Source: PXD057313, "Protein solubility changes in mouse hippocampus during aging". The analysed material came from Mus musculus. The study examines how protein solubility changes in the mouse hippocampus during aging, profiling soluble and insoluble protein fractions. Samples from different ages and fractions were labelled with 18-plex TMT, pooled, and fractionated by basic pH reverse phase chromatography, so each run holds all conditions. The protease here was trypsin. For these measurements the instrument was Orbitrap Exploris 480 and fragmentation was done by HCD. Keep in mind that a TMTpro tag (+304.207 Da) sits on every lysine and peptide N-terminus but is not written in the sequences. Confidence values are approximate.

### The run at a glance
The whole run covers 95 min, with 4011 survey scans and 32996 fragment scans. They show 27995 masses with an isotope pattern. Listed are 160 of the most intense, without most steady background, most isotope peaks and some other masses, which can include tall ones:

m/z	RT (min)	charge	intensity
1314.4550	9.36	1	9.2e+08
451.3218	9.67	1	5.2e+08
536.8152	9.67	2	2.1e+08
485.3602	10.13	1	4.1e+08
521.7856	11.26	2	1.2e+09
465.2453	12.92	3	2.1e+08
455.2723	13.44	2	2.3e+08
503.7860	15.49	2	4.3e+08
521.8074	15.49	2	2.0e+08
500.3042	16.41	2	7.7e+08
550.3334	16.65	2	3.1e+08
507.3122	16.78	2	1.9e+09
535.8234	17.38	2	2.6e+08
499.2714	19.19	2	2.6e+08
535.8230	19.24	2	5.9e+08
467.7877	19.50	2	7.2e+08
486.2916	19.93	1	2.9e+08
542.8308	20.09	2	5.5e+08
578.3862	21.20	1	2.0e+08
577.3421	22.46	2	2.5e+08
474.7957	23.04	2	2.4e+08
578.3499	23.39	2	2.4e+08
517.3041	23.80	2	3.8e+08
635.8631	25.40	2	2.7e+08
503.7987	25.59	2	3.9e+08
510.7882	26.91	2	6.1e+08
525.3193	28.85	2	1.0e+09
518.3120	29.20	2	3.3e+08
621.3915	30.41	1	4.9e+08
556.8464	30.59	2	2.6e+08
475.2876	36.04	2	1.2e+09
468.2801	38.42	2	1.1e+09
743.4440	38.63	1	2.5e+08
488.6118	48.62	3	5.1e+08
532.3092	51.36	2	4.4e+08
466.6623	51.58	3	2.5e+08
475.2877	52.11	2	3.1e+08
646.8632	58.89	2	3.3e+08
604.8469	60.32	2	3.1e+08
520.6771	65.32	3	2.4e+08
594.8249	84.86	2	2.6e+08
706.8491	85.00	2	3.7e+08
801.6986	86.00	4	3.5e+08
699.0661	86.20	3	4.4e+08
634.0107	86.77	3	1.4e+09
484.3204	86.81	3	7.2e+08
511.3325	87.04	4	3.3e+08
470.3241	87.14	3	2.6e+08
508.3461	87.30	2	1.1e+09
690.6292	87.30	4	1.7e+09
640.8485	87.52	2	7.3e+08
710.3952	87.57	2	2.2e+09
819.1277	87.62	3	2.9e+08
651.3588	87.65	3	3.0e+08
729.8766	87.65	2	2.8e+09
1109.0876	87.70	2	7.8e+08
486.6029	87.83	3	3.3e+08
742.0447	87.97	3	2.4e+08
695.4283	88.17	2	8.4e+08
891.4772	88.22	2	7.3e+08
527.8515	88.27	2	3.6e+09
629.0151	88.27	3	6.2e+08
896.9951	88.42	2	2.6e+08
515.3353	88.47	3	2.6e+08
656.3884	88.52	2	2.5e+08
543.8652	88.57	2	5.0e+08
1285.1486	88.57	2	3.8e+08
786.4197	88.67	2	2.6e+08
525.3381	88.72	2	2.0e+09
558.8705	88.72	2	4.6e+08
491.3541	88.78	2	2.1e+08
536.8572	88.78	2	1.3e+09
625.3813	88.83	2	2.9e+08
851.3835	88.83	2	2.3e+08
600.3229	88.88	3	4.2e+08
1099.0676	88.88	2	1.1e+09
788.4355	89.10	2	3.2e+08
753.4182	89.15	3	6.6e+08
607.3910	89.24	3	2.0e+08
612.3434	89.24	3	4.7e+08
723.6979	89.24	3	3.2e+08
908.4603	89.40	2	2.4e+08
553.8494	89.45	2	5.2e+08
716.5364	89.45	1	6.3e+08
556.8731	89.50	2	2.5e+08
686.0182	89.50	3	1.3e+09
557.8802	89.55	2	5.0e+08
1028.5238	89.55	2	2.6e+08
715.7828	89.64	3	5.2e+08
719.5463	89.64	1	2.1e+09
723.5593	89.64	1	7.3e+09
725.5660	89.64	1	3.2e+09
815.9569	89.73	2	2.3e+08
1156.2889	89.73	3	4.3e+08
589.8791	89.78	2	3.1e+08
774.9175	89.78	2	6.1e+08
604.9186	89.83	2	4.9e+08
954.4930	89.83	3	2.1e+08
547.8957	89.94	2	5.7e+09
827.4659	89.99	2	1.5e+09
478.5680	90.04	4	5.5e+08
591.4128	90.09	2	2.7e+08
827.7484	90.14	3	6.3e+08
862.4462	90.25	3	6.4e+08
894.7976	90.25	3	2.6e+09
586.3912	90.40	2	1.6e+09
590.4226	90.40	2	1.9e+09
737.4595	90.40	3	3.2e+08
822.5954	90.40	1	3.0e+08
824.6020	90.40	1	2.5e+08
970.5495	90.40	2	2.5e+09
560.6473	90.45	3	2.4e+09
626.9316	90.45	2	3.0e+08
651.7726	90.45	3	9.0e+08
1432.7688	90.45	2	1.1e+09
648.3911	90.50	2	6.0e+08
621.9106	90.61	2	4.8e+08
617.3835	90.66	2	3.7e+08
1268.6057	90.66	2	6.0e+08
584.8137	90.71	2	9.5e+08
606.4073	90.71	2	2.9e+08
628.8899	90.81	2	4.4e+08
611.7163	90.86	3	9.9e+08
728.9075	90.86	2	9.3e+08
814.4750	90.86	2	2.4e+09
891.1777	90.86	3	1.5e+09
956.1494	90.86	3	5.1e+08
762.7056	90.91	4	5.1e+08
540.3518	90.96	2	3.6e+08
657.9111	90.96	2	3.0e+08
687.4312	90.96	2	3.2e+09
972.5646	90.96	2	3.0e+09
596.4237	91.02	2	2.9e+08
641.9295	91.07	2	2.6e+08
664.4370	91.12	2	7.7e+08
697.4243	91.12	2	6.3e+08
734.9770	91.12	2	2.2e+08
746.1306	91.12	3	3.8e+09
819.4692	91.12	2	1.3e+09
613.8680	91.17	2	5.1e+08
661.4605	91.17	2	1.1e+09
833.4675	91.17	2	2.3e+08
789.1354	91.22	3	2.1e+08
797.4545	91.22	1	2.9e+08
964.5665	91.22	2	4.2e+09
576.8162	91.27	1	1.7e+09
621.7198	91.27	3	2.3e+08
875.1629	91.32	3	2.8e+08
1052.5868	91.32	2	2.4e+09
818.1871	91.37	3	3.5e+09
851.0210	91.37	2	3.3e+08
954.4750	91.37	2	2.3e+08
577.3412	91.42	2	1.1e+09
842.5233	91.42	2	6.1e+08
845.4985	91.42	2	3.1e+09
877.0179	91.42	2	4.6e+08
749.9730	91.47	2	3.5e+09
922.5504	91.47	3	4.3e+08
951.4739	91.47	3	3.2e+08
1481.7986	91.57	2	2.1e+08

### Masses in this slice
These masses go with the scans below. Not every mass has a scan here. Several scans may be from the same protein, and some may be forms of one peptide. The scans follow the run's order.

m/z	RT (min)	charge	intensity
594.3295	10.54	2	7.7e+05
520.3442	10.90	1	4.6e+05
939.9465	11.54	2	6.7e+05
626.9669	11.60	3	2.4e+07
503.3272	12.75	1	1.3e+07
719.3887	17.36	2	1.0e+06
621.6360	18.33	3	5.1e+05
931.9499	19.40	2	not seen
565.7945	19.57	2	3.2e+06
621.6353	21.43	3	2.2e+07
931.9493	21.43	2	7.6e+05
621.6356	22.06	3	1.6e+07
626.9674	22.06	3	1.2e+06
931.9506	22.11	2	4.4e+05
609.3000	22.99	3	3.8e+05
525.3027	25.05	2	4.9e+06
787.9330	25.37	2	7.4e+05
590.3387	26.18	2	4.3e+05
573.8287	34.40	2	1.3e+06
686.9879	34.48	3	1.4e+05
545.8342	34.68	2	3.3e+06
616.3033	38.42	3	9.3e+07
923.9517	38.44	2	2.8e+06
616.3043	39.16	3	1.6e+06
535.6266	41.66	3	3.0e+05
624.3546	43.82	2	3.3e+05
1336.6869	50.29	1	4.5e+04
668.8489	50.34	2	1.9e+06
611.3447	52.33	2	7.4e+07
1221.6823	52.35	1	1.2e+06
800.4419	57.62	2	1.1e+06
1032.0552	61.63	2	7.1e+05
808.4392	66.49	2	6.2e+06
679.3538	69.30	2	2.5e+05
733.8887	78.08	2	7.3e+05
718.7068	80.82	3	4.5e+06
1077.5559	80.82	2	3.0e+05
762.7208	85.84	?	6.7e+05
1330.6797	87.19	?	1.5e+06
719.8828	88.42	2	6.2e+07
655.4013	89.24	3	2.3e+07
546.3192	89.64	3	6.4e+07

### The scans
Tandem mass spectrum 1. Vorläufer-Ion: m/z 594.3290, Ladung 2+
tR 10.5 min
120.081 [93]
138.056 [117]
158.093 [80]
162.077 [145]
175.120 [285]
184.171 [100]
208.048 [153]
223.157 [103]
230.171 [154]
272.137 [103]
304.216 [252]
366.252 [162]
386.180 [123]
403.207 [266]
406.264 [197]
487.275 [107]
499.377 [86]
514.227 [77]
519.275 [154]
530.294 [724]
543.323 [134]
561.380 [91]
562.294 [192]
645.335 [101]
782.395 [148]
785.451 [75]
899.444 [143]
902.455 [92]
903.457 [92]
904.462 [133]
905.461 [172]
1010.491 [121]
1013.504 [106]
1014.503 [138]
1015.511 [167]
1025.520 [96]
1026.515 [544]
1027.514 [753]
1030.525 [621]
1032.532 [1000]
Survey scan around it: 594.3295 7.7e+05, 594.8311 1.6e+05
Annotated peaks: y1 = 175.120 | y3 = 403.207 | y5 = 645.335 | y6 = 782.395 | b1 = 406.264 | b2 = 543.323 | b4 = 785.451 | y1-NH3 = 158.093 | y2-NH3 = 272.137 | y3-NH3 = 386.180
Call: THLENNR (99%)
Protein: 26S proteasome non-ATPase regulatory subunit 2 (Psmd2, Q8VDM4)

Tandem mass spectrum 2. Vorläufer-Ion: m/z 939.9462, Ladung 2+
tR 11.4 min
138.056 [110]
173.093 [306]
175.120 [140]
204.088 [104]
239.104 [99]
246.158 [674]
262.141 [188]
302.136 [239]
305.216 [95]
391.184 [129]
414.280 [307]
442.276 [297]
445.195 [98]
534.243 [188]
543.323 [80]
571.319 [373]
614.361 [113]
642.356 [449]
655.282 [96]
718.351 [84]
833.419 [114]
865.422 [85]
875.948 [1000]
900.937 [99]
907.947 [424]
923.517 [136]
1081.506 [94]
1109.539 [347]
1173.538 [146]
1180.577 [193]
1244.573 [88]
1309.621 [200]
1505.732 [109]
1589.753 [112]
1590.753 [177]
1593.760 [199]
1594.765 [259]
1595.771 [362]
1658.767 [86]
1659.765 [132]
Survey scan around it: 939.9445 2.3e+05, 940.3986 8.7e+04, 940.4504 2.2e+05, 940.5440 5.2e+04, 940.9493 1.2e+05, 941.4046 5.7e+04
Annotated peaks: y1 = 175.120 | y2 = 246.158 | y7 = 718.351 | b1 = 442.276 | b2 = 571.319 | b3 = 642.356 | y11-CH4SO = 1173.538 | y12-CH4SO = 1244.573 | a1 = 414.280 | a2 = 543.323 | a3 = 614.361 | prec-CH4SO++ = 907.947 | cleaved tag = 305.216
Call: HEAPM[Oxidation]QM[Oxidation]ASAQDAR (90%)
Protein: Ras-related protein Rab-3C (Rab3c, P62823)

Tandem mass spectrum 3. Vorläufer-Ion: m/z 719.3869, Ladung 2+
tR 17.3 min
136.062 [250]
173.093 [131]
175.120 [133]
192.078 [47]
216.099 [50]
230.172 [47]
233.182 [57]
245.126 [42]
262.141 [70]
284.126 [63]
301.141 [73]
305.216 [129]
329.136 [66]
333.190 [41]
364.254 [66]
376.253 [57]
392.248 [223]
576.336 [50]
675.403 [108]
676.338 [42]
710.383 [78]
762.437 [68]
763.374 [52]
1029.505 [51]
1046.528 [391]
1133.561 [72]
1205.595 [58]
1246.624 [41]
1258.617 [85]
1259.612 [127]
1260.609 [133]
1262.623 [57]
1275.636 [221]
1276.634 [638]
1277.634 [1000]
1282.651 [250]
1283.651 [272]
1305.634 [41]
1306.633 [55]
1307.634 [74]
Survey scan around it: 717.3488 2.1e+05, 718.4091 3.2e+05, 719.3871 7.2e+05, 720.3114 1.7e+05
Annotated peaks: y1 = 175.120 | y3 = 333.190 | y6 = 676.338 | y7 = 763.374 | y10 = 1046.528 | b1 = 392.248 | b3 = 576.336 | b4 = 675.403 | b5 = 762.437 | y2-NH3 = 245.126 | y10-NH3 = 1029.505 | b10-NH3 = 1246.624 | a1 = 364.254 | prec-H2O++ = 710.383 | cleaved tag = 305.216
Call: SPSVSQSQASR (99%)
Protein: Activity-dependent neuroprotector homeobox protein (Adnp, Q9Z103)

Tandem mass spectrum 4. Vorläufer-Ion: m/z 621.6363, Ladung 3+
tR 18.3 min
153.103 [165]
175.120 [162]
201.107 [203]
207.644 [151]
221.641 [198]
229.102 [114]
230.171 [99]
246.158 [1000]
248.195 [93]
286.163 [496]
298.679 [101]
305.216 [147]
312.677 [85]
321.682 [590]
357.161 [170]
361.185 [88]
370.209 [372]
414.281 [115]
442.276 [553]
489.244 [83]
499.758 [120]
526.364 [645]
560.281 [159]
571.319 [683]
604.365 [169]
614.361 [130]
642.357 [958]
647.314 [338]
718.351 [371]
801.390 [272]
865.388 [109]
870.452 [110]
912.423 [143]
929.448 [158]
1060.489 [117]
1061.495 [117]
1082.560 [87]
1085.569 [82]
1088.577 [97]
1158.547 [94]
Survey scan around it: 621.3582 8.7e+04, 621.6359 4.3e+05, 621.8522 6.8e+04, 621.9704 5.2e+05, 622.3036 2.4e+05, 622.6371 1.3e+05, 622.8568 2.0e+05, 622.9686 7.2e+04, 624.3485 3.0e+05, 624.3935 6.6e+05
Against scan 2, the neutral mass is about 15.99 Da lighter. The peaks in common include that scan's b1, b2, b3, y1, y2 and y7.
Annotated peaks: y1 = 175.120 | y2 = 246.158 | y3 = 361.185 | y4 = 489.244 | y5 = 560.281 | y6 = 647.314 | y7 = 718.351 | y8 = 865.388 | b1 = 442.276 | b1++ = 221.641 | b2 = 571.319 | b2++ = 286.163 | b3 = 642.357 | b3++ = 321.682 | b4++ = 370.209 | b5 = 870.452 | b6++ = 499.758 | y8-CH4SO = 801.390 | y9-CH4SO = 929.448 | y10-CH4SO = 1060.489 | b3-H2O++ = 312.677 | a1 = 414.281 | a3 = 614.361 | int(PM-CO) = 201.107 | int(PM) = 229.102 | int(PMQ) = 357.161 | cleaved tag = 305.216 | y10-CH4SO isotope = 1061.495
Call: HEAPMQM[Oxidation]ASAQDAR (99%)
Protein: Ras-related protein Rab-3C (Rab3c, P62823)

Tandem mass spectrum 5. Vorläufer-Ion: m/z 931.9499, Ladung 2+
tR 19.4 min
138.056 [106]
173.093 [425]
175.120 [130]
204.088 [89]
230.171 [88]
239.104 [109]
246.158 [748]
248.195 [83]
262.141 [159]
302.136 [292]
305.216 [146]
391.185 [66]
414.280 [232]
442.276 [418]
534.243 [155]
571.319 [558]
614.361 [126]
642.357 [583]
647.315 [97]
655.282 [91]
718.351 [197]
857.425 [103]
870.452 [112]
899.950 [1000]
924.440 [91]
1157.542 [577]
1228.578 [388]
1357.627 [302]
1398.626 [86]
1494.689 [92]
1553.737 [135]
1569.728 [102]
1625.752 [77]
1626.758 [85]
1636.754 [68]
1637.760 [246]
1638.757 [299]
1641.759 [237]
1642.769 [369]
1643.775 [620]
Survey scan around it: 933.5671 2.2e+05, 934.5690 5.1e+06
The same neutral mass as scan 4, in a different charge state. Shared peaks include that scan's b1, b2, b3, b5, y1, y2, y6 and y7.
Annotated peaks: y1 = 175.120 | y2 = 246.158 | y6 = 647.315 | y7 = 718.351 | b1 = 442.276 | b2 = 571.319 | b3 = 642.357 | b5 = 870.452 | y11-CH4SO = 1157.542 | y12-CH4SO = 1228.578 | b10-NH3 = 1357.627 | b12-CH4SO = 1553.737 | a1 = 414.280 | a3 = 614.361 | prec-CH4SO++ = 899.950 | cleaved tag = 305.216
Call: HEAPMQM[Oxidation]ASAQDAR (80%); HEAPM[Oxidation]QMASAQDAR (20%)
Protein: Ras-related protein Rab-3C (Rab3c, P62823)

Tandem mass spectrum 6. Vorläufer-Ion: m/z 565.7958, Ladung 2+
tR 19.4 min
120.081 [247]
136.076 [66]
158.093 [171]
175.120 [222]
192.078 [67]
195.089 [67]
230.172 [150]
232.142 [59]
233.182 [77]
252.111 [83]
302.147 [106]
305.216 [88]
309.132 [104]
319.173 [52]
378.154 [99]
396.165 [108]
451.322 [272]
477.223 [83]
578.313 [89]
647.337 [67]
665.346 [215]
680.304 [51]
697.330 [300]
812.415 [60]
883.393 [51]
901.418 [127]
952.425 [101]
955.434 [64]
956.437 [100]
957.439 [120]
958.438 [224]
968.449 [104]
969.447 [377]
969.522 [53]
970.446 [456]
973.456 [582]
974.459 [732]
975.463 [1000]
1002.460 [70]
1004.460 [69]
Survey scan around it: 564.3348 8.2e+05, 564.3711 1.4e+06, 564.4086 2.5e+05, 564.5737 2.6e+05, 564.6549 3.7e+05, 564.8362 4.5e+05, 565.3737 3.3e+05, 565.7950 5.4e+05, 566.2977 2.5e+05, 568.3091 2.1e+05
Annotated peaks: y1 = 175.120 | y2 = 232.142 | y3 = 319.173 | y7 = 697.330 | b3 = 578.313 | b4 = 665.346 | b5 = 812.415 | y1-NH3 = 158.093 | y3-NH3 = 302.147 | y7-NH3 = 680.304 | b4-H2O = 647.337 | Imm-F = 120.081 | cleaved tag = 305.216
Call: EGSSFSGR (99%)
Protein: Adipocyte plasma membrane-associated protein (Apmap, Q9D7N9)

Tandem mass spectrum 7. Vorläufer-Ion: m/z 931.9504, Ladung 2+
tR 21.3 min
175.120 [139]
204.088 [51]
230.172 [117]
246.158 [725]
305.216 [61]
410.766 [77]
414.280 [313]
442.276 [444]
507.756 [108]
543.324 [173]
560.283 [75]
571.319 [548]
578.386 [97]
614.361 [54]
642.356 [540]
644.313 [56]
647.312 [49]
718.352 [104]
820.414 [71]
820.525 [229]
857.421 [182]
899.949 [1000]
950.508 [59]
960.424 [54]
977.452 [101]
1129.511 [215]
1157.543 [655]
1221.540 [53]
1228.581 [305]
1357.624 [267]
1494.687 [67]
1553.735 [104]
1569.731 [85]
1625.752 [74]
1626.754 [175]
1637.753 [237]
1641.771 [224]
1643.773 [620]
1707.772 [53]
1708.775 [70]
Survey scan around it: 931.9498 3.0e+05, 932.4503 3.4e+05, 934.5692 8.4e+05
The same neutral mass as scan 4, at another charge, but 3 min later. A modification may sit on another residue here, which would move the fragments between the two sites. Recurring here: scan 4's b1, b2, b3, y1, y2, y5, y6 and y7.
Annotated peaks: y1 = 175.120 | y2 = 246.158 | y5 = 560.283 | y6 = 647.312 | y7 = 718.352 | y9 = 977.452 | y11 = 1221.540 | b1 = 442.276 | b2 = 571.319 | b3 = 642.356 | y9-NH3 = 960.424 | y11-CH4SO = 1157.543 | y12-CH4SO = 1228.581 | b6-CH4SO = 950.508 | b10-NH3 = 1357.624 | b12-CH4SO = 1553.735 | a1 = 414.280 | a2 = 543.324 | a3 = 614.361 | prec-CH4SO++ = 899.949 | cleaved tag = 305.216
Call: HEAPM[Oxidation]QMASAQDAR (99%)
Protein: Ras-related protein Rab-3C (Rab3c, P62823)

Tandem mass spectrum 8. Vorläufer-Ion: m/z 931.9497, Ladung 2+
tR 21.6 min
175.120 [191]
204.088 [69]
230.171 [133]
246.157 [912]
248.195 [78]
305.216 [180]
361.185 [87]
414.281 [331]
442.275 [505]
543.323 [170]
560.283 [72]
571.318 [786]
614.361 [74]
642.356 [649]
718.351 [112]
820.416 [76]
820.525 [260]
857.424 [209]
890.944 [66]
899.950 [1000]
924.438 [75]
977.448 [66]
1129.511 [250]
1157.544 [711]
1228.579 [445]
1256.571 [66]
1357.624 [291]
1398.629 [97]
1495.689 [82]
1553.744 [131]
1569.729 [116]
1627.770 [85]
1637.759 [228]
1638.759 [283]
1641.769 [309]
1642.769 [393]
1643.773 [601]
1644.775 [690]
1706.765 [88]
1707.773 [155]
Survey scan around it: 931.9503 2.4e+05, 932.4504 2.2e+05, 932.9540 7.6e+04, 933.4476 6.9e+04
Same precursor as scan 7 and at about the same time. Recurring here: scan 7's b1, b2, b3, y1, y2, y5, y7 and y9.
Annotated peaks: y1 = 175.120 | y2 = 246.157 | y3 = 361.185 | y5 = 560.283 | y7 = 718.351 | y9 = 977.448 | b1 = 442.275 | b2 = 571.318 | b3 = 642.356 | y11-CH4SO = 1157.544 | y12-CH4SO = 1228.579 | b10-NH3 = 1357.624 | b12-CH4SO = 1553.744 | a1 = 414.281 | a2 = 543.323 | a3 = 614.361 | prec-CH4SO++ = 899.950 | cleaved tag = 305.216
Call: HEAPM[Oxidation]QMASAQDAR (90%); HEAPMQM[Oxidation]ASAQDAR (5%)
Protein: Ras-related protein Rab-3C (Rab3c, P62823)

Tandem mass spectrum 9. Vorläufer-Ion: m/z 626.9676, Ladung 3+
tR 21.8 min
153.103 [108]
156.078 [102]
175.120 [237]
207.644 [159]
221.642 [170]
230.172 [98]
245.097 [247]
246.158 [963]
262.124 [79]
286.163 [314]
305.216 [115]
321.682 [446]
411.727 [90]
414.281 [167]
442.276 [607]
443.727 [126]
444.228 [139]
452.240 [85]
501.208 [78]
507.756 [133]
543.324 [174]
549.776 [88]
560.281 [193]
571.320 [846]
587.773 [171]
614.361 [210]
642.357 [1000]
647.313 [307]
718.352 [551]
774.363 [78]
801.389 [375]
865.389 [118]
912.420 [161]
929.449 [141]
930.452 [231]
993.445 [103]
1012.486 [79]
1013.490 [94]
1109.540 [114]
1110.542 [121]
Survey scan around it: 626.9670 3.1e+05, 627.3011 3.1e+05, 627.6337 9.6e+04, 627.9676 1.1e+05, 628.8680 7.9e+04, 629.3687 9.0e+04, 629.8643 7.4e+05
Same neutral mass as scan 2, in a different charge state, but 10 min later. Shared peaks include that scan's b1, b2, b3, y1, y2 and y7.
Annotated peaks: y1 = 175.120 | y2 = 246.158 | y5 = 560.281 | y6 = 647.313 | y7 = 718.352 | y8 = 865.389 | y9 = 993.445 | b1 = 442.276 | b1++ = 221.642 | b2 = 571.320 | b2++ = 286.163 | b3 = 642.357 | b3++ = 321.682 | b5++ = 443.727 | b6++ = 507.756 | y8-CH4SO = 801.389 | y9-CH4SO = 929.449 | a1 = 414.281 | a2 = 543.324 | a3 = 614.361 | int(PM[Oxidation]) = 245.097 | cleaved tag = 305.216 | b5++ isotope = 444.228
Call: HEAPM[Oxidation]QM[Oxidation]ASAQDAR (99%)
Protein: Ras-related protein Rab-3C (Rab3c, P62823)

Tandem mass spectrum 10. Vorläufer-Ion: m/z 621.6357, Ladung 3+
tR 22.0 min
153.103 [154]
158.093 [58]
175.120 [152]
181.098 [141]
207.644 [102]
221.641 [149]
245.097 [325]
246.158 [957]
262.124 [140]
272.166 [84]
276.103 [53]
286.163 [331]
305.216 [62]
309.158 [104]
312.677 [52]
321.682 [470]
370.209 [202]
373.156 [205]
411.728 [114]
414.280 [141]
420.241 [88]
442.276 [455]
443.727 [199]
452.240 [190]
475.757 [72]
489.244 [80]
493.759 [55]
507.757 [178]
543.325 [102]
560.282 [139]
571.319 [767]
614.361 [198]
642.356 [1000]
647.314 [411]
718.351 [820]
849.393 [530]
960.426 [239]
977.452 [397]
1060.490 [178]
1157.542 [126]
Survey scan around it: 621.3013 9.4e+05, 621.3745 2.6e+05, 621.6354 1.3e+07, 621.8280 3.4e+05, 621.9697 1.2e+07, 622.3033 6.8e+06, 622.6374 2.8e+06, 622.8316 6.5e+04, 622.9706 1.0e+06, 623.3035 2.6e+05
Same neutral mass as scan 8, at another charge and at about the same time. The peaks in common include that scan's b1, b2, b3, y1, y2, y5, y7 and y9.
Annotated peaks: y1 = 175.120 | y2 = 246.158 | y3++ = 181.098 | y4 = 489.244 | y5 = 560.282 | y6 = 647.314 | y7 = 718.351 | y8 = 849.393 | y9 = 977.452 | b1 = 442.276 | b1++ = 221.641 | b2 = 571.319 | b2++ = 286.163 | b3 = 642.356 | b3++ = 321.682 | b4++ = 370.209 | b5++ = 443.727 | b6++ = 507.757 | y1-NH3 = 158.093 | y9-NH3 = 960.426 | y10-CH4SO = 1060.490 | y11-CH4SO = 1157.542 | b3-H2O++ = 312.677 | a1 = 414.280 | a2 = 543.325 | a3 = 614.361 | int(PM[Oxidation]) = 245.097 | int(M[Oxidation]Q) = 276.103 | int(PM[Oxidation]Q) = 373.156 | cleaved tag = 305.216
Call: HEAPM[Oxidation]QMASAQDAR (99%)
Protein: Ras-related protein Rab-3C (Rab3c, P62823)

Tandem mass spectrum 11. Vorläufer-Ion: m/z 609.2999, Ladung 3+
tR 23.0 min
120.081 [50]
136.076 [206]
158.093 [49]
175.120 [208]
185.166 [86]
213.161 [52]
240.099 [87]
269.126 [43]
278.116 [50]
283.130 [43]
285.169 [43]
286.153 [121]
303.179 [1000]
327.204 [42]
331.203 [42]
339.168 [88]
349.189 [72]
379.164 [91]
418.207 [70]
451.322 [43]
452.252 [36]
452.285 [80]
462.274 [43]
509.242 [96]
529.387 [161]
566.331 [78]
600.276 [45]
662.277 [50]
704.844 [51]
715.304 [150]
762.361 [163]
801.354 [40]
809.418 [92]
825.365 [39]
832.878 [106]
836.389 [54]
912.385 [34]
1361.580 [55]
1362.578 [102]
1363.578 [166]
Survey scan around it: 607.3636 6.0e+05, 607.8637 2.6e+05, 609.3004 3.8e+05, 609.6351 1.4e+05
Annotated peaks: y1 = 175.120 | y2 = 303.179 | y3 = 418.207 | y5 = 662.277 | y8++ = 509.242 | b1 = 452.285 | b2 = 566.331 | b4 = 809.418 | b9++ = 704.844 | b10++ = 762.361 | y1-NH3 = 158.093 | y2-H2O = 285.169 | y2-NH3 = 286.153 | y6-NH3 = 801.354 | Imm-F = 120.081
Call: FNQDAQREDDQR (99%)
Protein: SANT and BTB domain regulator of class switch recombination (Sanbr, Q68FF0)

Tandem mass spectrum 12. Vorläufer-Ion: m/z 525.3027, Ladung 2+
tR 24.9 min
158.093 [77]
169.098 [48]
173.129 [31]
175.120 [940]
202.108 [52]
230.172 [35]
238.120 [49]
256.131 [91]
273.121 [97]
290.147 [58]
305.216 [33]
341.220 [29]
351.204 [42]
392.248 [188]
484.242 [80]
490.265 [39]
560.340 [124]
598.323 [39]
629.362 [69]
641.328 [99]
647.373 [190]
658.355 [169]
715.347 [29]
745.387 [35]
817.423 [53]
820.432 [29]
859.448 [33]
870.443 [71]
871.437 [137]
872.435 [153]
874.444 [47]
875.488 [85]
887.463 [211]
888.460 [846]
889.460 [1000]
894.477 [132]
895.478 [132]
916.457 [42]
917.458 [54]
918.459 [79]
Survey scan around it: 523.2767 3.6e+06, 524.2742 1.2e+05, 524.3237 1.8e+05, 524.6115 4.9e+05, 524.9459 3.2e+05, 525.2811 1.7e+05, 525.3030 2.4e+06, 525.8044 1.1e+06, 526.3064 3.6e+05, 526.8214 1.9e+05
Annotated peaks: y1 = 175.120 | y2 = 290.147 | y4 = 490.265 | y6 = 658.355 | b1 = 392.248 | b3 = 560.340 | b4 = 647.373 | b6 = 875.488 | y1-NH3 = 158.093 | y2-NH3 = 273.121 | y6-NH3 = 641.328 | b4-H2O = 629.362 | int(PAS-H2O) = 238.120 | int(PAS) = 256.131 | int(PASID) = 484.242 | cleaved tag = 305.216
Call: SPASIDR (99%)
Protein: Signal-induced proliferation-associated 1-like protein 1 (Sipa1l1, Q8C0T5)

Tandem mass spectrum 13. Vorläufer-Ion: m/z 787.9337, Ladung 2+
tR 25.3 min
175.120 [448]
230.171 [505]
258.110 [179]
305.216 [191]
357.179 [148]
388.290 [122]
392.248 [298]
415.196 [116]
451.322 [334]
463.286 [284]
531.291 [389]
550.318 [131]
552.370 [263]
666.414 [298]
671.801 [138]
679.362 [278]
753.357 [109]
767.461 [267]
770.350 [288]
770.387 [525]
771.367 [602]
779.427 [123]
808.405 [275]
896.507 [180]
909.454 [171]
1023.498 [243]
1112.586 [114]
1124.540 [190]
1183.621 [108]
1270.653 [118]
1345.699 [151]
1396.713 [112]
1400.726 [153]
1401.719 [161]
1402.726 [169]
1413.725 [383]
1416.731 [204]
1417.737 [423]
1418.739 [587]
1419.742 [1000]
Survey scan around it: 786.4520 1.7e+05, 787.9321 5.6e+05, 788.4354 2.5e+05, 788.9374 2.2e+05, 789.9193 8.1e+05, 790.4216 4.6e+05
Annotated peaks: y1 = 451.322 | y2 = 552.370 | y3 = 666.414 | y4 = 767.461 | y5 = 896.507 | y7 = 1112.586 | y8 = 1183.621 | b1 = 392.248 | b2 = 463.286 | b3 = 550.318 | b4 = 679.362 | b5 = 808.405 | b6 = 909.454 | b7 = 1023.498 | b8 = 1124.540 | prec-NH3++ = 779.427 | cleaved tag = 305.216
Call: SASEETNTK (99%)
Protein: Copine-4 (Cpne4, Q8BLR2)

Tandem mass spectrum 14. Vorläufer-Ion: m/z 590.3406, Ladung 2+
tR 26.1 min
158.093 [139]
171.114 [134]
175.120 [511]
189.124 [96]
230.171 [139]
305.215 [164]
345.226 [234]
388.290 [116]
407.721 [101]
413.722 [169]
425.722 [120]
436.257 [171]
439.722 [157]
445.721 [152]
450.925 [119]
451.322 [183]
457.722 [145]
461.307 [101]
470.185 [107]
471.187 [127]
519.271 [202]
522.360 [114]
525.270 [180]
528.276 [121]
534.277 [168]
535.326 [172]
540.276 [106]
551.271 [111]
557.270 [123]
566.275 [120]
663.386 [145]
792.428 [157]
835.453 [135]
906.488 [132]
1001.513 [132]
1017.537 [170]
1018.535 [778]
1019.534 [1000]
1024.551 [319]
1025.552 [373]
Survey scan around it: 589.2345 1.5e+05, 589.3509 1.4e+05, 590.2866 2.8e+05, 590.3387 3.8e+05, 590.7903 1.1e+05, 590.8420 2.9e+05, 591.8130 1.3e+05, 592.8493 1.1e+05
Annotated peaks: y1 = 175.120 | y3 = 345.226 | b5 = 835.453 | b6 = 906.488 | y1-NH3 = 158.093 | cleaved tag = 305.215
Call: QSVSEAVR (90%)
Protein: Dedicator of cytokinesis protein 11 (Dock11, A2AF47)

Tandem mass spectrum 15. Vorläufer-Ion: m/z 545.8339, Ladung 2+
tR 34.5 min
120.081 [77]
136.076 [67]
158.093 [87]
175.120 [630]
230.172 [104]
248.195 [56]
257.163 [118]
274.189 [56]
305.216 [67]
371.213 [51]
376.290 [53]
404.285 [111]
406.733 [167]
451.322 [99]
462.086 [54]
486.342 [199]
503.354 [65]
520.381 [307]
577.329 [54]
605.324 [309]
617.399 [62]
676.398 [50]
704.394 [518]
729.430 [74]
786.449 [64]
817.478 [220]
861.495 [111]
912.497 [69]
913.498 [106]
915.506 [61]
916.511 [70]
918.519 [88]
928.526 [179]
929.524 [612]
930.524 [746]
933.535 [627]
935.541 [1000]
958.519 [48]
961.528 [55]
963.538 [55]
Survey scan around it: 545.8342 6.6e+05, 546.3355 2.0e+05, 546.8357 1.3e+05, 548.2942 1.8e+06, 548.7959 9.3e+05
Annotated peaks: y1 = 175.120 | y2 = 274.189 | y4 = 486.342 | y7 = 729.430 | b4 = 605.324 | b5 = 704.394 | b6 = 817.478 | y1-NH3 = 158.093 | y2-NH3 = 257.163 | a4 = 577.329 | a5 = 676.398 | cleaved tag = 305.216
Call: GGGEVIVR (99%)
Protein: RNA 3'-terminal phosphate cyclase (RtcA, Q9D7H3)

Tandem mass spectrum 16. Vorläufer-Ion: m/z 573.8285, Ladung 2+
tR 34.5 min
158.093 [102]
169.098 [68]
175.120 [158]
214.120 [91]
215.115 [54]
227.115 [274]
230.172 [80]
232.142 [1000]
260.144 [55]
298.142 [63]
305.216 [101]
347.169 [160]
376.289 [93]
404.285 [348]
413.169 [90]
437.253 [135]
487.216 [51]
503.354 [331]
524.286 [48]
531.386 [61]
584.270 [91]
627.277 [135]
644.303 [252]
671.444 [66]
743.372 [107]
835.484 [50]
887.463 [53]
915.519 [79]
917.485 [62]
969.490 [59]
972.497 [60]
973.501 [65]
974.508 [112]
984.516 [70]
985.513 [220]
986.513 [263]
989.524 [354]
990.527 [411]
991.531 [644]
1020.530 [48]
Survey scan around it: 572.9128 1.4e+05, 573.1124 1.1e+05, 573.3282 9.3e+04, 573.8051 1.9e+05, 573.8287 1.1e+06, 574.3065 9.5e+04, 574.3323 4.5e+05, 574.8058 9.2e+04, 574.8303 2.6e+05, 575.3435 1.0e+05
Annotated peaks: y1 = 175.120 | y2 = 232.142 | y3 = 347.169 | y6 = 644.303 | y7 = 743.372 | b1 = 404.285 | b2 = 503.354 | b4 = 671.444 | b6 = 915.519 | y1-NH3 = 158.093 | y2-NH3 = 215.115 | y6-NH3 = 627.277 | a1 = 376.289 | int(PA) = 169.098 | int(PAE) = 298.142 | int(PAED) = 413.169 | cleaved tag = 305.216
Call: VVPAEDGR (99%)
Protein: Ras-related protein Rab-3D (Rab3d, P35276)

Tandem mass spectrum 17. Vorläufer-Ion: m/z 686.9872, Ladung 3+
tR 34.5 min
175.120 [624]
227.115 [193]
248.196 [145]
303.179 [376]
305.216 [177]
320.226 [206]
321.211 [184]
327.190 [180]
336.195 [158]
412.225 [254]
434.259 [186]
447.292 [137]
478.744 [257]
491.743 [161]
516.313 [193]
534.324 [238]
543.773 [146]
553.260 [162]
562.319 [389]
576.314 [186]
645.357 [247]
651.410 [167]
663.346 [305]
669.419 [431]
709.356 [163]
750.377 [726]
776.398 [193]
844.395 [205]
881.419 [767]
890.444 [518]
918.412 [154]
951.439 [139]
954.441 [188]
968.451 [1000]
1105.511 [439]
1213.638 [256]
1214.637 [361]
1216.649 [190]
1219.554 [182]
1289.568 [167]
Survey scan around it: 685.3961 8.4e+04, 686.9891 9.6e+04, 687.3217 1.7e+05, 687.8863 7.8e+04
Annotated peaks: y1 = 175.120 | y6 = 576.314 | y7 = 663.346 | y8 = 750.377 | y9 = 881.419 | y10 = 968.451 | y11 = 1105.511 | y11++ = 553.260 | y12 = 1219.554 | b1 = 434.259 | b2 = 562.319 | b3 = 709.356 | b5 = 954.441 | b3-CH4SO = 645.357 | b4-CH4SO = 776.398 | b5-CH4SO = 890.444 | a2 = 534.324 | cleaved tag = 305.216
Call: EQM[Oxidation]MNHSMSSGSGSLR (98%)
Protein: Disks large homolog 2 (Dlg2, Q91XM9)

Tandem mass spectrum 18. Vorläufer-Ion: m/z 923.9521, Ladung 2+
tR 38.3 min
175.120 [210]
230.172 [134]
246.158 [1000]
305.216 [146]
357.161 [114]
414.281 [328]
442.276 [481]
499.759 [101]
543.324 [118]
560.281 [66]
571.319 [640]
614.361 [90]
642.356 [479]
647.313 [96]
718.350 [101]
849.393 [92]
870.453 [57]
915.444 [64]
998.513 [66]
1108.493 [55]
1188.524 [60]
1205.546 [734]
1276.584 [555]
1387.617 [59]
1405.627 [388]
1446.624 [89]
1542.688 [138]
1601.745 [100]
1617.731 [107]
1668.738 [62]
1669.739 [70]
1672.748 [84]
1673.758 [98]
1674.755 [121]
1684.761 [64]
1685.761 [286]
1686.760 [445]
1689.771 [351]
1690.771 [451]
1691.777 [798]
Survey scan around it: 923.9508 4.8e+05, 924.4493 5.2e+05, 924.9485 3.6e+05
Relative to scan 8, the neutral mass is about 16.00 Da lighter. The peaks in common include that scan's b1, b2, b3, y1, y2, y5 and y7.
Annotated peaks: y1 = 175.120 | y2 = 246.158 | y5 = 560.281 | y6 = 647.313 | y7 = 718.350 | y8 = 849.393 | y10 = 1108.493 | y11 = 1205.546 | y12 = 1276.584 | y13 = 1405.627 | b1 = 442.276 | b2 = 571.319 | b3 = 642.356 | b5 = 870.453 | b6 = 998.513 | b12 = 1601.745 | y11-NH3 = 1188.524 | y13-H2O = 1387.617 | a1 = 414.281 | a2 = 543.324 | a3 = 614.361 | prec-NH3++ = 915.444 | int(PMQ) = 357.161 | cleaved tag = 305.216
Call: HEAPMQMASAQDAR (99%)
Protein: Ras-related protein Rab-3C (Rab3c, P62823)

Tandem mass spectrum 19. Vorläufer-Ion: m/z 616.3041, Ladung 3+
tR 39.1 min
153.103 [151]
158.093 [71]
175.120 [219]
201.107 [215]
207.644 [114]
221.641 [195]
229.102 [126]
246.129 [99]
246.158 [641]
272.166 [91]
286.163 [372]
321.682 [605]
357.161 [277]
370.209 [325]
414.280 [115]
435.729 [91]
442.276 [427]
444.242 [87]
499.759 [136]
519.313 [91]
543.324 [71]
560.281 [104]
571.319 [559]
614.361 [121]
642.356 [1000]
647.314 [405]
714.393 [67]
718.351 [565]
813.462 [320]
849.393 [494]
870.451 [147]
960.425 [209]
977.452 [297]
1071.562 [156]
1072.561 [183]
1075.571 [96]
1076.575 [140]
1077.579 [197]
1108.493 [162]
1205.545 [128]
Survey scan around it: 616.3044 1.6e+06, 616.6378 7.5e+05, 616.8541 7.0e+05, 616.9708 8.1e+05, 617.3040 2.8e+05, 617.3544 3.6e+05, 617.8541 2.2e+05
The same neutral mass as scan 18, in a different charge state. Shared peaks include that scan's y1, y2, y5, y6, y7, y8, y10 and y11.
Annotated peaks: y1 = 175.120 | y2 = 246.158 | y5 = 560.281 | y6 = 647.314 | y7 = 718.351 | y8 = 849.393 | y9 = 977.452 | y10 = 1108.493 | y11 = 1205.545 | b1 = 442.276 | b1++ = 221.641 | b2 = 571.319 | b2++ = 286.163 | b3 = 642.356 | b3++ = 321.682 | b4++ = 370.209 | b5 = 870.451 | b5++ = 435.729 | b6++ = 499.759 | y1-NH3 = 158.093 | y9-NH3 = 960.425 | a1 = 414.280 | a2 = 543.324 | a3 = 614.361 | int(PM-CO) = 201.107 | int(PM) = 229.102 | int(PMQ) = 357.161
Call: HEAPMQMASAQDAR (99%)
Protein: Ras-related protein Rab-3C (Rab3c, P62823)

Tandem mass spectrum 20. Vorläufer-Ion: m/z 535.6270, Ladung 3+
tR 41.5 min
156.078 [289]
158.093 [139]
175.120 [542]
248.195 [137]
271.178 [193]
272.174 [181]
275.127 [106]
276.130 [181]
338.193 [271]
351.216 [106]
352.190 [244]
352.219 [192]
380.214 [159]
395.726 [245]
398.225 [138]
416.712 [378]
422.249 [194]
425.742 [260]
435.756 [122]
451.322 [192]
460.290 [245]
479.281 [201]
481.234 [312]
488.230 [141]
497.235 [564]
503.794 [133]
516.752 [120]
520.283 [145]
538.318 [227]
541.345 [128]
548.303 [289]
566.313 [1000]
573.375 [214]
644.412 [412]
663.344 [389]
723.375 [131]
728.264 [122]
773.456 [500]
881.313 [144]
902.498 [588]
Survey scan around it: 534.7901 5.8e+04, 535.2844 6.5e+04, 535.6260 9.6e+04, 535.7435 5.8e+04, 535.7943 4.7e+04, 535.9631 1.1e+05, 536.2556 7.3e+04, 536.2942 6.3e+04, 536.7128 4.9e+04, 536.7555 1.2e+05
Annotated peaks: y1 = 175.120 | y4 = 460.290 | y5 = 573.375 | y6 = 644.412 | y7 = 773.456 | y8 = 902.498 | y9++ = 520.283 | b2 = 479.281 | b3 = 566.313 | b4++ = 352.190 | b5++ = 416.712 | b6++ = 481.234 | b7++ = 516.752 | y1-NH3 = 158.093 | y2-NH3 = 271.178 | b3-H2O = 548.303 | a3 = 538.318
Call: SSSHEEAITALR (99%)
Protein: InaD-like protein (Patj, Q63ZW7)

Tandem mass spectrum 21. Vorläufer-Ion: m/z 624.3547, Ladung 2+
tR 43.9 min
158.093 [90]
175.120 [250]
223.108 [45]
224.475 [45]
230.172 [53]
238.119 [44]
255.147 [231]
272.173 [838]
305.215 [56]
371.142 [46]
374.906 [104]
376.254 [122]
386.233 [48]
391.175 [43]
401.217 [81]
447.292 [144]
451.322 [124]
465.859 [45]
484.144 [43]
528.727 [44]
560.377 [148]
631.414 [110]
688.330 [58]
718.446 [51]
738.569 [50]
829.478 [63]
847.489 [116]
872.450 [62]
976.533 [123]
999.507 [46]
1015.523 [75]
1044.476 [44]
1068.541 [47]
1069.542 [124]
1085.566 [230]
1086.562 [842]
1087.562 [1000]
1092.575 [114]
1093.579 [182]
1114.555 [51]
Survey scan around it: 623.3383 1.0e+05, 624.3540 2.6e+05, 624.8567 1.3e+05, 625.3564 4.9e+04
Annotated peaks: y1 = 175.120 | y2 = 272.173 | y3 = 401.217 | y6 = 688.330 | y8 = 872.450 | b1 = 376.254 | b2 = 447.292 | b3 = 560.377 | b4 = 631.414 | b5 = 718.446 | b6 = 847.489 | b7 = 976.533 | y1-NH3 = 158.093 | y2-NH3 = 255.147 | b6-H2O = 829.478 | cleaved tag = 305.215
Call: AALASEEPR (99%)
Protein: Nesprin-3 (Syne3, Q4FZC9)

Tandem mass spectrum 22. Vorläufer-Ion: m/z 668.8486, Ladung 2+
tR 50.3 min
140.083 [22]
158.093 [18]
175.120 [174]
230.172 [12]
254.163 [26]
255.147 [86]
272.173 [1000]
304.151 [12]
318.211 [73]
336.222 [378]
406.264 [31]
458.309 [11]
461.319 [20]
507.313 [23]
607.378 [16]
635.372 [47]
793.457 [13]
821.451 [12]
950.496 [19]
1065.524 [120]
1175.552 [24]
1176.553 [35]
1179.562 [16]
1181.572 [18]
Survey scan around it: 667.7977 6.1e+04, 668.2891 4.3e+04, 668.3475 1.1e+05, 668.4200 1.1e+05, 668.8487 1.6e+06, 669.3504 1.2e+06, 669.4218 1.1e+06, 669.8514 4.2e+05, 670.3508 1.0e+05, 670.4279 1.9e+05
Annotated peaks: y1 = 175.120 | y2 = 272.173 | b1 = 406.264 | b2 = 507.313 | b3 = 635.372 | b4 = 821.451 | b5 = 950.496 | b6 = 1065.524 | y1-NH3 = 158.093 | y2-H2O = 254.163 | y2-NH3 = 255.147 | a3 = 607.378 | a4 = 793.457
Call: TTQWEDPR (99%)
Protein: NEDD4-like E3 ubiquitin-protein ligase WWP1 (Wwp1, Q8BZZ3) (or a close relative)

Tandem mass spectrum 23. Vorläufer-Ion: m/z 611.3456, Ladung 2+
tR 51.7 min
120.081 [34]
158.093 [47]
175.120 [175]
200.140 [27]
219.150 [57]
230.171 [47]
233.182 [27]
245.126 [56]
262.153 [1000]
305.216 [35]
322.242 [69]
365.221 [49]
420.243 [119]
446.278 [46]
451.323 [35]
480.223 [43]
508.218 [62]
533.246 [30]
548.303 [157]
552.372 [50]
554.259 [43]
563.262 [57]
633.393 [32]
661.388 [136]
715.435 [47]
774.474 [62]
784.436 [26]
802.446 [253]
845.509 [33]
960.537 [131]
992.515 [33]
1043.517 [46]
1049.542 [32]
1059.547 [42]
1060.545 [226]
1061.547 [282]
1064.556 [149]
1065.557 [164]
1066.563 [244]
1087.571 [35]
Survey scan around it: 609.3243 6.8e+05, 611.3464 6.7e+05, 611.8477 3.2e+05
Annotated peaks: y1 = 175.120 | y2 = 262.153 | y7 = 802.446 | b1 = 420.243 | b2 = 548.303 | b3 = 661.388 | b4 = 774.474 | b5 = 845.509 | b6 = 960.537 | y1-NH3 = 158.093 | y2-NH3 = 245.126 | y7-H2O = 784.436 | a3 = 633.393 | cleaved tag = 305.216
Call: DQILADSR (99%)
Protein: WASH complex subunit 5 (Washc5, Q8C2E7)

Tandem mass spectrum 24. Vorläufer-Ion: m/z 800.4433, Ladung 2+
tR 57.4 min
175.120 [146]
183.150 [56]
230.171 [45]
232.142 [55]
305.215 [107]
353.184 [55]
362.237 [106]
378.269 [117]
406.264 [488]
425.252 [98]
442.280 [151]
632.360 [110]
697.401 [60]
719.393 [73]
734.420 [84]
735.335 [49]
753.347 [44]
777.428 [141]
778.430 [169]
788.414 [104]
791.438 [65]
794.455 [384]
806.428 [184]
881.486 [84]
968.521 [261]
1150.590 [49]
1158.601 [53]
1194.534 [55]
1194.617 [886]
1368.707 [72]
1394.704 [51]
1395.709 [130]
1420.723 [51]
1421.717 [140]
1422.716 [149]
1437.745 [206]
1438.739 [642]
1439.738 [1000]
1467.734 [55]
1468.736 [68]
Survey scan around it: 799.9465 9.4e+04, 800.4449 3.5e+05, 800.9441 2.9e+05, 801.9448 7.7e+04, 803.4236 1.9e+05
Annotated peaks: y1 = 175.120 | y2 = 232.142 | y4 = 442.280 | y7 = 697.401 | y8 = 794.455 | y9 = 881.486 | y10 = 968.521 | y12 = 1194.617 | b1 = 406.264 | b3 = 632.360 | b4 = 719.393 | b5 = 806.428 | b9 = 1158.601 | y4-NH3 = 425.252 | y8-NH3 = 777.428 | b5-H2O = 788.414 | a1 = 378.269 | a5 = 778.430 | prec-H2O++ = 791.438 | int(PPGT) = 353.184 | cleaved tag = 305.215
Call: TPESSPPGTPIGR (99%)
Protein: Cadherin-6 (Cdh6, P97326)

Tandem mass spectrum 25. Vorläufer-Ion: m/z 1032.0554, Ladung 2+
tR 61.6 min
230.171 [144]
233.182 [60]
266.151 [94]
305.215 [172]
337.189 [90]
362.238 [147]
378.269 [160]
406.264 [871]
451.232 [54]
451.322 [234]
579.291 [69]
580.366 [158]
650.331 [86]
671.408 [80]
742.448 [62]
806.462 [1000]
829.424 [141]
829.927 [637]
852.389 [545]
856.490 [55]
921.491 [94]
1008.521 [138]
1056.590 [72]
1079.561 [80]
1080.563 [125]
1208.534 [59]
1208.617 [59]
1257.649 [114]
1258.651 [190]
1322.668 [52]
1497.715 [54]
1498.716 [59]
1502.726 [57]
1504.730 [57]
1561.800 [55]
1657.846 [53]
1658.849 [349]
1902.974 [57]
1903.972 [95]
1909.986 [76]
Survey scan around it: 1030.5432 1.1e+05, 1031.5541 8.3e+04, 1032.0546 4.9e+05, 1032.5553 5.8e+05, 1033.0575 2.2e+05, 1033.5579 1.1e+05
Annotated peaks: y1 = 451.322 | y2 = 580.366 | y4 = 806.462 | y5 = 921.491 | y6 = 1008.521 | y7 = 1079.561 | y13 = 1657.846 | y13++ = 829.424 | b1 = 406.264 | b4 = 671.408 | b5 = 742.448 | b6 = 856.490 | b10 = 1257.649 | a1 = 378.269 | int(PPA) = 266.151 | int(PPAA) = 337.189 | int(PPAAN) = 451.232 | int(PPAANQ) = 579.291 | cleaved tag = 305.215
Call: TPPAANQASDPEEK (99%)
Protein: Purkinje cell protein 4-like protein 1 (Pcp4l1, Q6W8Q3)

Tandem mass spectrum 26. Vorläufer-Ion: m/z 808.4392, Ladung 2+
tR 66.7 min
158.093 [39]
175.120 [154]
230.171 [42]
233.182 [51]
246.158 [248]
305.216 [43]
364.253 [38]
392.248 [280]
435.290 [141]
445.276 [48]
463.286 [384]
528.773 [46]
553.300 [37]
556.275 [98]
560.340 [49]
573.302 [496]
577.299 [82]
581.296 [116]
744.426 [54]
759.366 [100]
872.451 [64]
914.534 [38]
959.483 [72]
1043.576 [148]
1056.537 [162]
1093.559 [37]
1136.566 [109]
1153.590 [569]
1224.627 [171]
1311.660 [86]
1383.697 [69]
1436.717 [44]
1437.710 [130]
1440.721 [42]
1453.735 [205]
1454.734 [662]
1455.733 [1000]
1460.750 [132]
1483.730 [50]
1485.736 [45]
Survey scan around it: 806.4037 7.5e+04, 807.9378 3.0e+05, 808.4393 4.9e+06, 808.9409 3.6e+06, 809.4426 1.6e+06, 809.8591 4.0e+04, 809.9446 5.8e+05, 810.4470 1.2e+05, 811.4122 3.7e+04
Annotated peaks: y1 = 175.120 | y2 = 246.158 | y5 = 573.302 | y7 = 759.366 | y8 = 872.451 | y9 = 959.483 | y10 = 1056.537 | y10++ = 528.773 | y11 = 1153.590 | y11++ = 577.299 | y12 = 1224.627 | b1 = 392.248 | b2 = 463.286 | b3 = 560.340 | b5 = 744.426 | b7 = 914.534 | b8 = 1043.576 | y1-NH3 = 158.093 | y5-NH3 = 556.275 | y11-NH3 = 1136.566 | b2-H2O = 445.276 | a1 = 364.253 | a2 = 435.290 | int(PPSLGE) = 581.296 | cleaved tag = 305.216
Call: SAPPSLGEPTEAR (99%)
Protein: Kalirin (Kalrn, A2CG49)

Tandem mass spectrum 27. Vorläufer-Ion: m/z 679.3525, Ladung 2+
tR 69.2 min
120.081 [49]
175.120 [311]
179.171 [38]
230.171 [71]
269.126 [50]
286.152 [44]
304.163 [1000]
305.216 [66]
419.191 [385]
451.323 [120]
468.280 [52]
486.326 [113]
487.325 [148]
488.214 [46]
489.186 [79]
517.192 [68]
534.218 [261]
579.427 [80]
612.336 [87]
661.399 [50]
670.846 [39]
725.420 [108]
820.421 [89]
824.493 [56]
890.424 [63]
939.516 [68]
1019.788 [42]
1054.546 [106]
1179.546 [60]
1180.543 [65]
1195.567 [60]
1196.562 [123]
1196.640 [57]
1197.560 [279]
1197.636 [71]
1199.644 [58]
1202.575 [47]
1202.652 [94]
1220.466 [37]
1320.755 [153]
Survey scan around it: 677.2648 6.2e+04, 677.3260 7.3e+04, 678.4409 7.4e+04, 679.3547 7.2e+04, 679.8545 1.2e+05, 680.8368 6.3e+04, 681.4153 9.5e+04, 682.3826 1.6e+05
Annotated peaks: y1 = 175.120 | y2 = 304.163 | y3 = 419.191 | y4 = 534.218 | y8 = 890.424 | b1 = 468.280 | b3 = 612.336 | b4 = 725.420 | b5 = 824.493 | b6 = 939.516 | b7 = 1054.546 | y2-H2O = 286.152 | y4-NH3 = 517.192 | prec-NH3++ = 670.846 | cleaved tag = 305.216
Call: YGSIVDDER (99%)
Protein: Ras GTPase-activating-like protein IQGAP2 (Iqgap2, Q3UQ44)

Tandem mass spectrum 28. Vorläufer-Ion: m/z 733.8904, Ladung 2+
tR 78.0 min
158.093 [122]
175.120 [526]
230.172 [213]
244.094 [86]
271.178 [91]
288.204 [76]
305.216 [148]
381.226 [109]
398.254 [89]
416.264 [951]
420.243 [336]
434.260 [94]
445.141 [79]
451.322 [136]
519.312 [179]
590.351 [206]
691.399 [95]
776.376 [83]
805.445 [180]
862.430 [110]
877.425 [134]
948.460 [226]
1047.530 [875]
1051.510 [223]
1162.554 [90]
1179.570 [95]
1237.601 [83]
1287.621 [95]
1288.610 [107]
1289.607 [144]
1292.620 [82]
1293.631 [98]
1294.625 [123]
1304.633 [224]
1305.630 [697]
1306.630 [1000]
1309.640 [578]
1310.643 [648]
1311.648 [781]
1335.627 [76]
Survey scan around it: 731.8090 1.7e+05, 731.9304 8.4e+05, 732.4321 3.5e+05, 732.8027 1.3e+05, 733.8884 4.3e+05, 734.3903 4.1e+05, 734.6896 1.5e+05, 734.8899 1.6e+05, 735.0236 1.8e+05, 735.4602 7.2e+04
Annotated peaks: y1 = 175.120 | y2 = 288.204 | y3 = 416.264 | y6 = 776.376 | y7 = 877.425 | y8 = 948.460 | y9 = 1047.530 | b1 = 420.243 | b2 = 519.312 | b3 = 590.351 | b4 = 691.399 | b5 = 805.445 | b7 = 1051.510 | b8 = 1179.570 | y1-NH3 = 158.093 | y2-NH3 = 271.178 | y3-H2O = 398.254 | int(DQ) = 244.094 | cleaved tag = 305.216
Call: DVATNMDQIR (99%)
Protein: SAM and SH3 domain-containing protein 1 (Sash1, P59808)

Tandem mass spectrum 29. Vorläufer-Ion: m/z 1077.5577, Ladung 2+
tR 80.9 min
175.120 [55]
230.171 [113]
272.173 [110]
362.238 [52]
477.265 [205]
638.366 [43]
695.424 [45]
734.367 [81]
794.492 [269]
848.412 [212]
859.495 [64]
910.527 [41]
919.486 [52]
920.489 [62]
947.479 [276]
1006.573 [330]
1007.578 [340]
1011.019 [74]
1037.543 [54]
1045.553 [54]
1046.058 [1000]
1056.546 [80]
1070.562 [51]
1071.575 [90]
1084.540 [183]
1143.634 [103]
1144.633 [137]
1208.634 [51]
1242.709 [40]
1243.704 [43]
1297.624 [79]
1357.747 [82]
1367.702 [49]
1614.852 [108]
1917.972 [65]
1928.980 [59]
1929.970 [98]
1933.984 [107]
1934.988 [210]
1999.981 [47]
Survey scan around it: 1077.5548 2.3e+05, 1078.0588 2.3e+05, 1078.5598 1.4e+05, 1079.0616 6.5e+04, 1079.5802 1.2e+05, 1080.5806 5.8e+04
Annotated peaks: y1 = 175.120 | y2 = 272.173 | b1 = 362.238 | b2 = 477.265 | b4 = 734.367 | b5 = 848.412 | b6 = 947.479 | b7 = 1084.540 | y6-CH4SO = 695.424 | y7-CH4SO = 794.492 | y9-CH4SO = 1006.573 | y10-CH4SO = 1143.634 | y11-CH4SO = 1242.709 | a6 = 919.486 | a7 = 1056.546 | prec-CH4SO++ = 1045.553 | y9-CH4SO isotope = 1007.578 | y10-CH4SO isotope = 1144.633 | y11-CH4SO isotope = 1243.704
Call: GDQENVHPDVM[Oxidation]LVQPR (99%)
Protein: Importin subunit beta-1 (Kpnb1, P70168)

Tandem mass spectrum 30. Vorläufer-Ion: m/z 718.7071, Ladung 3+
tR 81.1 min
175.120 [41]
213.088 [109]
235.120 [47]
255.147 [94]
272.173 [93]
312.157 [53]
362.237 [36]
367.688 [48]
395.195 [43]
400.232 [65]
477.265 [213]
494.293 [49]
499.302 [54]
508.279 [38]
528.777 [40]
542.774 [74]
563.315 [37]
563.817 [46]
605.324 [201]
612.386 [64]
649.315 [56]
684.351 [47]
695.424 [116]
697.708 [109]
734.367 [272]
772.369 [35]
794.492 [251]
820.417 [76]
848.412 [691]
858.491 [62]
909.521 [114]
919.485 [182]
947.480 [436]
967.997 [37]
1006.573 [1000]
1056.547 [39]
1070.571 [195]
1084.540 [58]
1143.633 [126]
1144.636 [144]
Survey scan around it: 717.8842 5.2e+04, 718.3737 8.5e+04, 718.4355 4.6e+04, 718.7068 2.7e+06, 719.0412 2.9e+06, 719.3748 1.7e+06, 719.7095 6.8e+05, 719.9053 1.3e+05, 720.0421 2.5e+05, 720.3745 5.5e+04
The same neutral mass as scan 29, at another charge and at about the same time. Shared peaks include scan 29's b1, b2, b4, b5, b6, b7, y1 and y2.
Annotated peaks: y1 = 175.120 | y2 = 272.173 | y3 = 400.232 | y4 = 499.302 | y5 = 612.386 | y7 = 858.491 | y9 = 1070.571 | b1 = 362.237 | b2 = 477.265 | b3 = 605.324 | b4 = 734.367 | b5 = 848.412 | b6 = 947.480 | b7 = 1084.540 | b7++ = 542.774 | y2-NH3 = 255.147 | y6-CH4SO = 695.424 | y7-CH4SO = 794.492 | y8-CH4SO = 909.521 | y9-CH4SO = 1006.573 | y10-CH4SO = 1143.633 | a5 = 820.417 | a6 = 919.485 | a7 = 1056.547 | int(PD) = 213.088 | int(HP) = 235.120 | int(PDV) = 312.157 | y10-CH4SO isotope = 1144.636
Call: GDQENVHPDVM[Oxidation]LVQPR (99%)
Protein: Importin subunit beta-1 (Kpnb1, P70168)

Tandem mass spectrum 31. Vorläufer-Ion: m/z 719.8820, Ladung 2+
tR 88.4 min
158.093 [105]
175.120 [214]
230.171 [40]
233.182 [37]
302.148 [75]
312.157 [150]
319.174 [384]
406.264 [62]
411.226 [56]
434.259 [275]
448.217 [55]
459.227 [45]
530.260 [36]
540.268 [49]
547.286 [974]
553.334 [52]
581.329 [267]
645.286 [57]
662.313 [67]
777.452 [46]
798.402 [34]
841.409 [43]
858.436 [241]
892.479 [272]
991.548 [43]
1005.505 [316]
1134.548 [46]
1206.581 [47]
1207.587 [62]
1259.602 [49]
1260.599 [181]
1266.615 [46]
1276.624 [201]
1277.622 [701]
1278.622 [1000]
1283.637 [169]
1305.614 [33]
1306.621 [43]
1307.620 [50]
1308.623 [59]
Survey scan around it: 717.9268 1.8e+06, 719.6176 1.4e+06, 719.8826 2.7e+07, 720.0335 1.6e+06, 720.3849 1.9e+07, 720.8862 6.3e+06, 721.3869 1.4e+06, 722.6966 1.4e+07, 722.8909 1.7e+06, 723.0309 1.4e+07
Annotated peaks: y1 = 175.120 | y3 = 319.174 | y4 = 448.217 | y5 = 547.286 | y6 = 662.313 | y8 = 858.436 | y9 = 1005.505 | b1 = 434.259 | b2 = 581.329 | b4 = 777.452 | b5 = 892.479 | b6 = 991.548 | y1-NH3 = 158.093 | y3-NH3 = 302.148 | y5-NH3 = 530.260 | y6-NH3 = 645.286 | y8-NH3 = 841.409 | a1 = 406.264 | a2 = 553.334 | int(PVD) = 312.157 | int(PVDV) = 411.226 | int(FPVD) = 459.227 | int(PVDVE) = 540.268
Call: EFPVDVEGSR (99%)
Protein: Kalirin (Kalrn, A2CG49)

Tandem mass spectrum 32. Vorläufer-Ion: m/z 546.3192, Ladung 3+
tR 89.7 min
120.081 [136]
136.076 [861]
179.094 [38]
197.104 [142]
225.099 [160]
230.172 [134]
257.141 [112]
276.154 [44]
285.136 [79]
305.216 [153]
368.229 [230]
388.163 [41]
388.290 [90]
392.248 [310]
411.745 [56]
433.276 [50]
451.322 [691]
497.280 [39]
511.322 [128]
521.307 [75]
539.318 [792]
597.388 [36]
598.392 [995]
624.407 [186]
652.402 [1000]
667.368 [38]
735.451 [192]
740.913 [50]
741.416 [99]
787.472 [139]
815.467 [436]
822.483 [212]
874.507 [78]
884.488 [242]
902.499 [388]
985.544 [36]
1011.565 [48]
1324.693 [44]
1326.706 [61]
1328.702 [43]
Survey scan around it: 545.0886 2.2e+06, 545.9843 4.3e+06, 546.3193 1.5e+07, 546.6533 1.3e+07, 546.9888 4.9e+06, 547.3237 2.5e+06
Annotated peaks: y1 = 451.322 | y2 = 598.392 | y3 = 735.451 | y3++ = 368.229 | y4 = 822.483 | y4++ = 411.745 | y5 = 985.544 | b1 = 392.248 | b2 = 539.318 | b3 = 652.402 | b4 = 815.467 | b5 = 902.499 | b2-H2O = 521.307 | b5-H2O = 884.488 | a2 = 511.322 | a3 = 624.407 | a4 = 787.472 | a5 = 874.507 | int(SH-CO) = 197.104 | int(SH) = 225.099 | int(HF-CO) = 257.141 | int(HF) = 285.136 | int(YSH) = 388.163 | Imm-F = 120.081 | Imm-Y = 136.076 | cleaved tag = 305.216
Call: SFLYSHFK (99%)
Protein: Leukotriene A-4 hydrolase (Lta4h, P24527)

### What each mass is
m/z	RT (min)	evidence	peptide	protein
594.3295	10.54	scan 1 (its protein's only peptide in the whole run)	THLENNR	Psmd2 (rests on one peptide)
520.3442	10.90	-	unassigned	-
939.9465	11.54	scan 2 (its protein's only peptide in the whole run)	HEAPM[Oxidation]QM[Oxidation]ASAQDAR	Rab3c (rests on one peptide)
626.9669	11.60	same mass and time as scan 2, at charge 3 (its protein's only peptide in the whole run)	HEAPM[Oxidation]QM[Oxidation]ASAQDAR	Rab3c (rests on one peptide)
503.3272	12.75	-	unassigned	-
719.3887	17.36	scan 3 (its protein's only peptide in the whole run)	SPSVSQSQASR	Adnp (rests on one peptide)
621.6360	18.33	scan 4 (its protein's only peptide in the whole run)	HEAPMQM[Oxidation]ASAQDAR	Rab3c (rests on one peptide)
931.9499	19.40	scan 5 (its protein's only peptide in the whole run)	HEAPMQM[Oxidation]ASAQDAR (site uncertain)	Rab3c (rests on one peptide)
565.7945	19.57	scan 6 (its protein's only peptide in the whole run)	EGSSFSGR	Apmap (rests on one peptide)
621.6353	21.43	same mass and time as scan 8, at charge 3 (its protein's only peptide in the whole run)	HEAPM[Oxidation]QMASAQDAR (site uncertain)	Rab3c (rests on one peptide)
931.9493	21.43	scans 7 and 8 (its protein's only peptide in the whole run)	HEAPM[Oxidation]QMASAQDAR	Rab3c (rests on one peptide)
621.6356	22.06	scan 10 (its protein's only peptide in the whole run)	HEAPM[Oxidation]QMASAQDAR	Rab3c (rests on one peptide)
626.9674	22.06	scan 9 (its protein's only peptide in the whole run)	HEAPM[Oxidation]QM[Oxidation]ASAQDAR	Rab3c (rests on one peptide)
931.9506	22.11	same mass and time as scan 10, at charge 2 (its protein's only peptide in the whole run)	HEAPM[Oxidation]QMASAQDAR	Rab3c (rests on one peptide)
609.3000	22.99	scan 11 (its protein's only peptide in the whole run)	FNQDAQREDDQR	Sanbr (rests on one peptide)
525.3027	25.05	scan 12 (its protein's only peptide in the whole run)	SPASIDR	Sipa1l1 (rests on one peptide)
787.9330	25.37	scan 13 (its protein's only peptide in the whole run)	SASEETNTK	Cpne4 (rests on one peptide)
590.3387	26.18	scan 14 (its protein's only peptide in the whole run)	QSVSEAVR	Dock11 (rests on one peptide)
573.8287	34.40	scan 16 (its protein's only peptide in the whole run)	VVPAEDGR	Rab3d (rests on one peptide)
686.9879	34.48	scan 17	EQM[Oxidation]MNHSMSSGSGSLR	Dlg2
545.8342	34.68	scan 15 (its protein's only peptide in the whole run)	GGGEVIVR	RtcA (rests on one peptide)
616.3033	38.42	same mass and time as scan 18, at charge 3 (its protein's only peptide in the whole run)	HEAPMQMASAQDAR	Rab3c (rests on one peptide)
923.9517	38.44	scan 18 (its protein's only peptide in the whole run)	HEAPMQMASAQDAR	Rab3c (rests on one peptide)
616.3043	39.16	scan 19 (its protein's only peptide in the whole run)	HEAPMQMASAQDAR	Rab3c (rests on one peptide)
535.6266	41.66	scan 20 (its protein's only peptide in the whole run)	SSSHEEAITALR	Patj (rests on one peptide)
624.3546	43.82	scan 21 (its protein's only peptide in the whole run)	AALASEEPR	Syne3 (rests on one peptide)
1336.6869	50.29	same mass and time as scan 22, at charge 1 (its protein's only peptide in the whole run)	TTQWEDPR	Wwp1 (or a close relative) (rests on one peptide)
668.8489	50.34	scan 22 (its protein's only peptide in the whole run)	TTQWEDPR	Wwp1 (or a close relative) (rests on one peptide)
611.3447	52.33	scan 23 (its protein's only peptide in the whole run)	DQILADSR	Washc5 (rests on one peptide)
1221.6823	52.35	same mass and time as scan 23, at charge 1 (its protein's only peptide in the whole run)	DQILADSR	Washc5 (rests on one peptide)
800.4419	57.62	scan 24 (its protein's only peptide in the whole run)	TPESSPPGTPIGR	Cdh6 (rests on one peptide)
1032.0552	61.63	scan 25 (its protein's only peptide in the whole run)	TPPAANQASDPEEK	Pcp4l1 (rests on one peptide)
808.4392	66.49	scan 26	SAPPSLGEPTEAR	Kalrn
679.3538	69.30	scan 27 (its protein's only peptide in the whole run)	YGSIVDDER	Iqgap2 (rests on one peptide)
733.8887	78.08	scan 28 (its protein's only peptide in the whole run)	DVATNMDQIR	Sash1 (rests on one peptide)
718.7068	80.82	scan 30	GDQENVHPDVM[Oxidation]LVQPR	Kpnb1
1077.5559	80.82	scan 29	GDQENVHPDVM[Oxidation]LVQPR	Kpnb1
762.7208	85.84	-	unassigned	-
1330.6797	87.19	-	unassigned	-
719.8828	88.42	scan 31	EFPVDVEGSR	Kalrn
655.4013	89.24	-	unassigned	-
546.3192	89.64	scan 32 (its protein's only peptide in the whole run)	SFLYSHFK	Lta4h (rests on one peptide)

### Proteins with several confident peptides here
- Scans 26 and 31: 2 peptides of Kalirin (Kalrn, A2CG49). These scans cover residues 197-206 and 692-704 of its 2964 residues.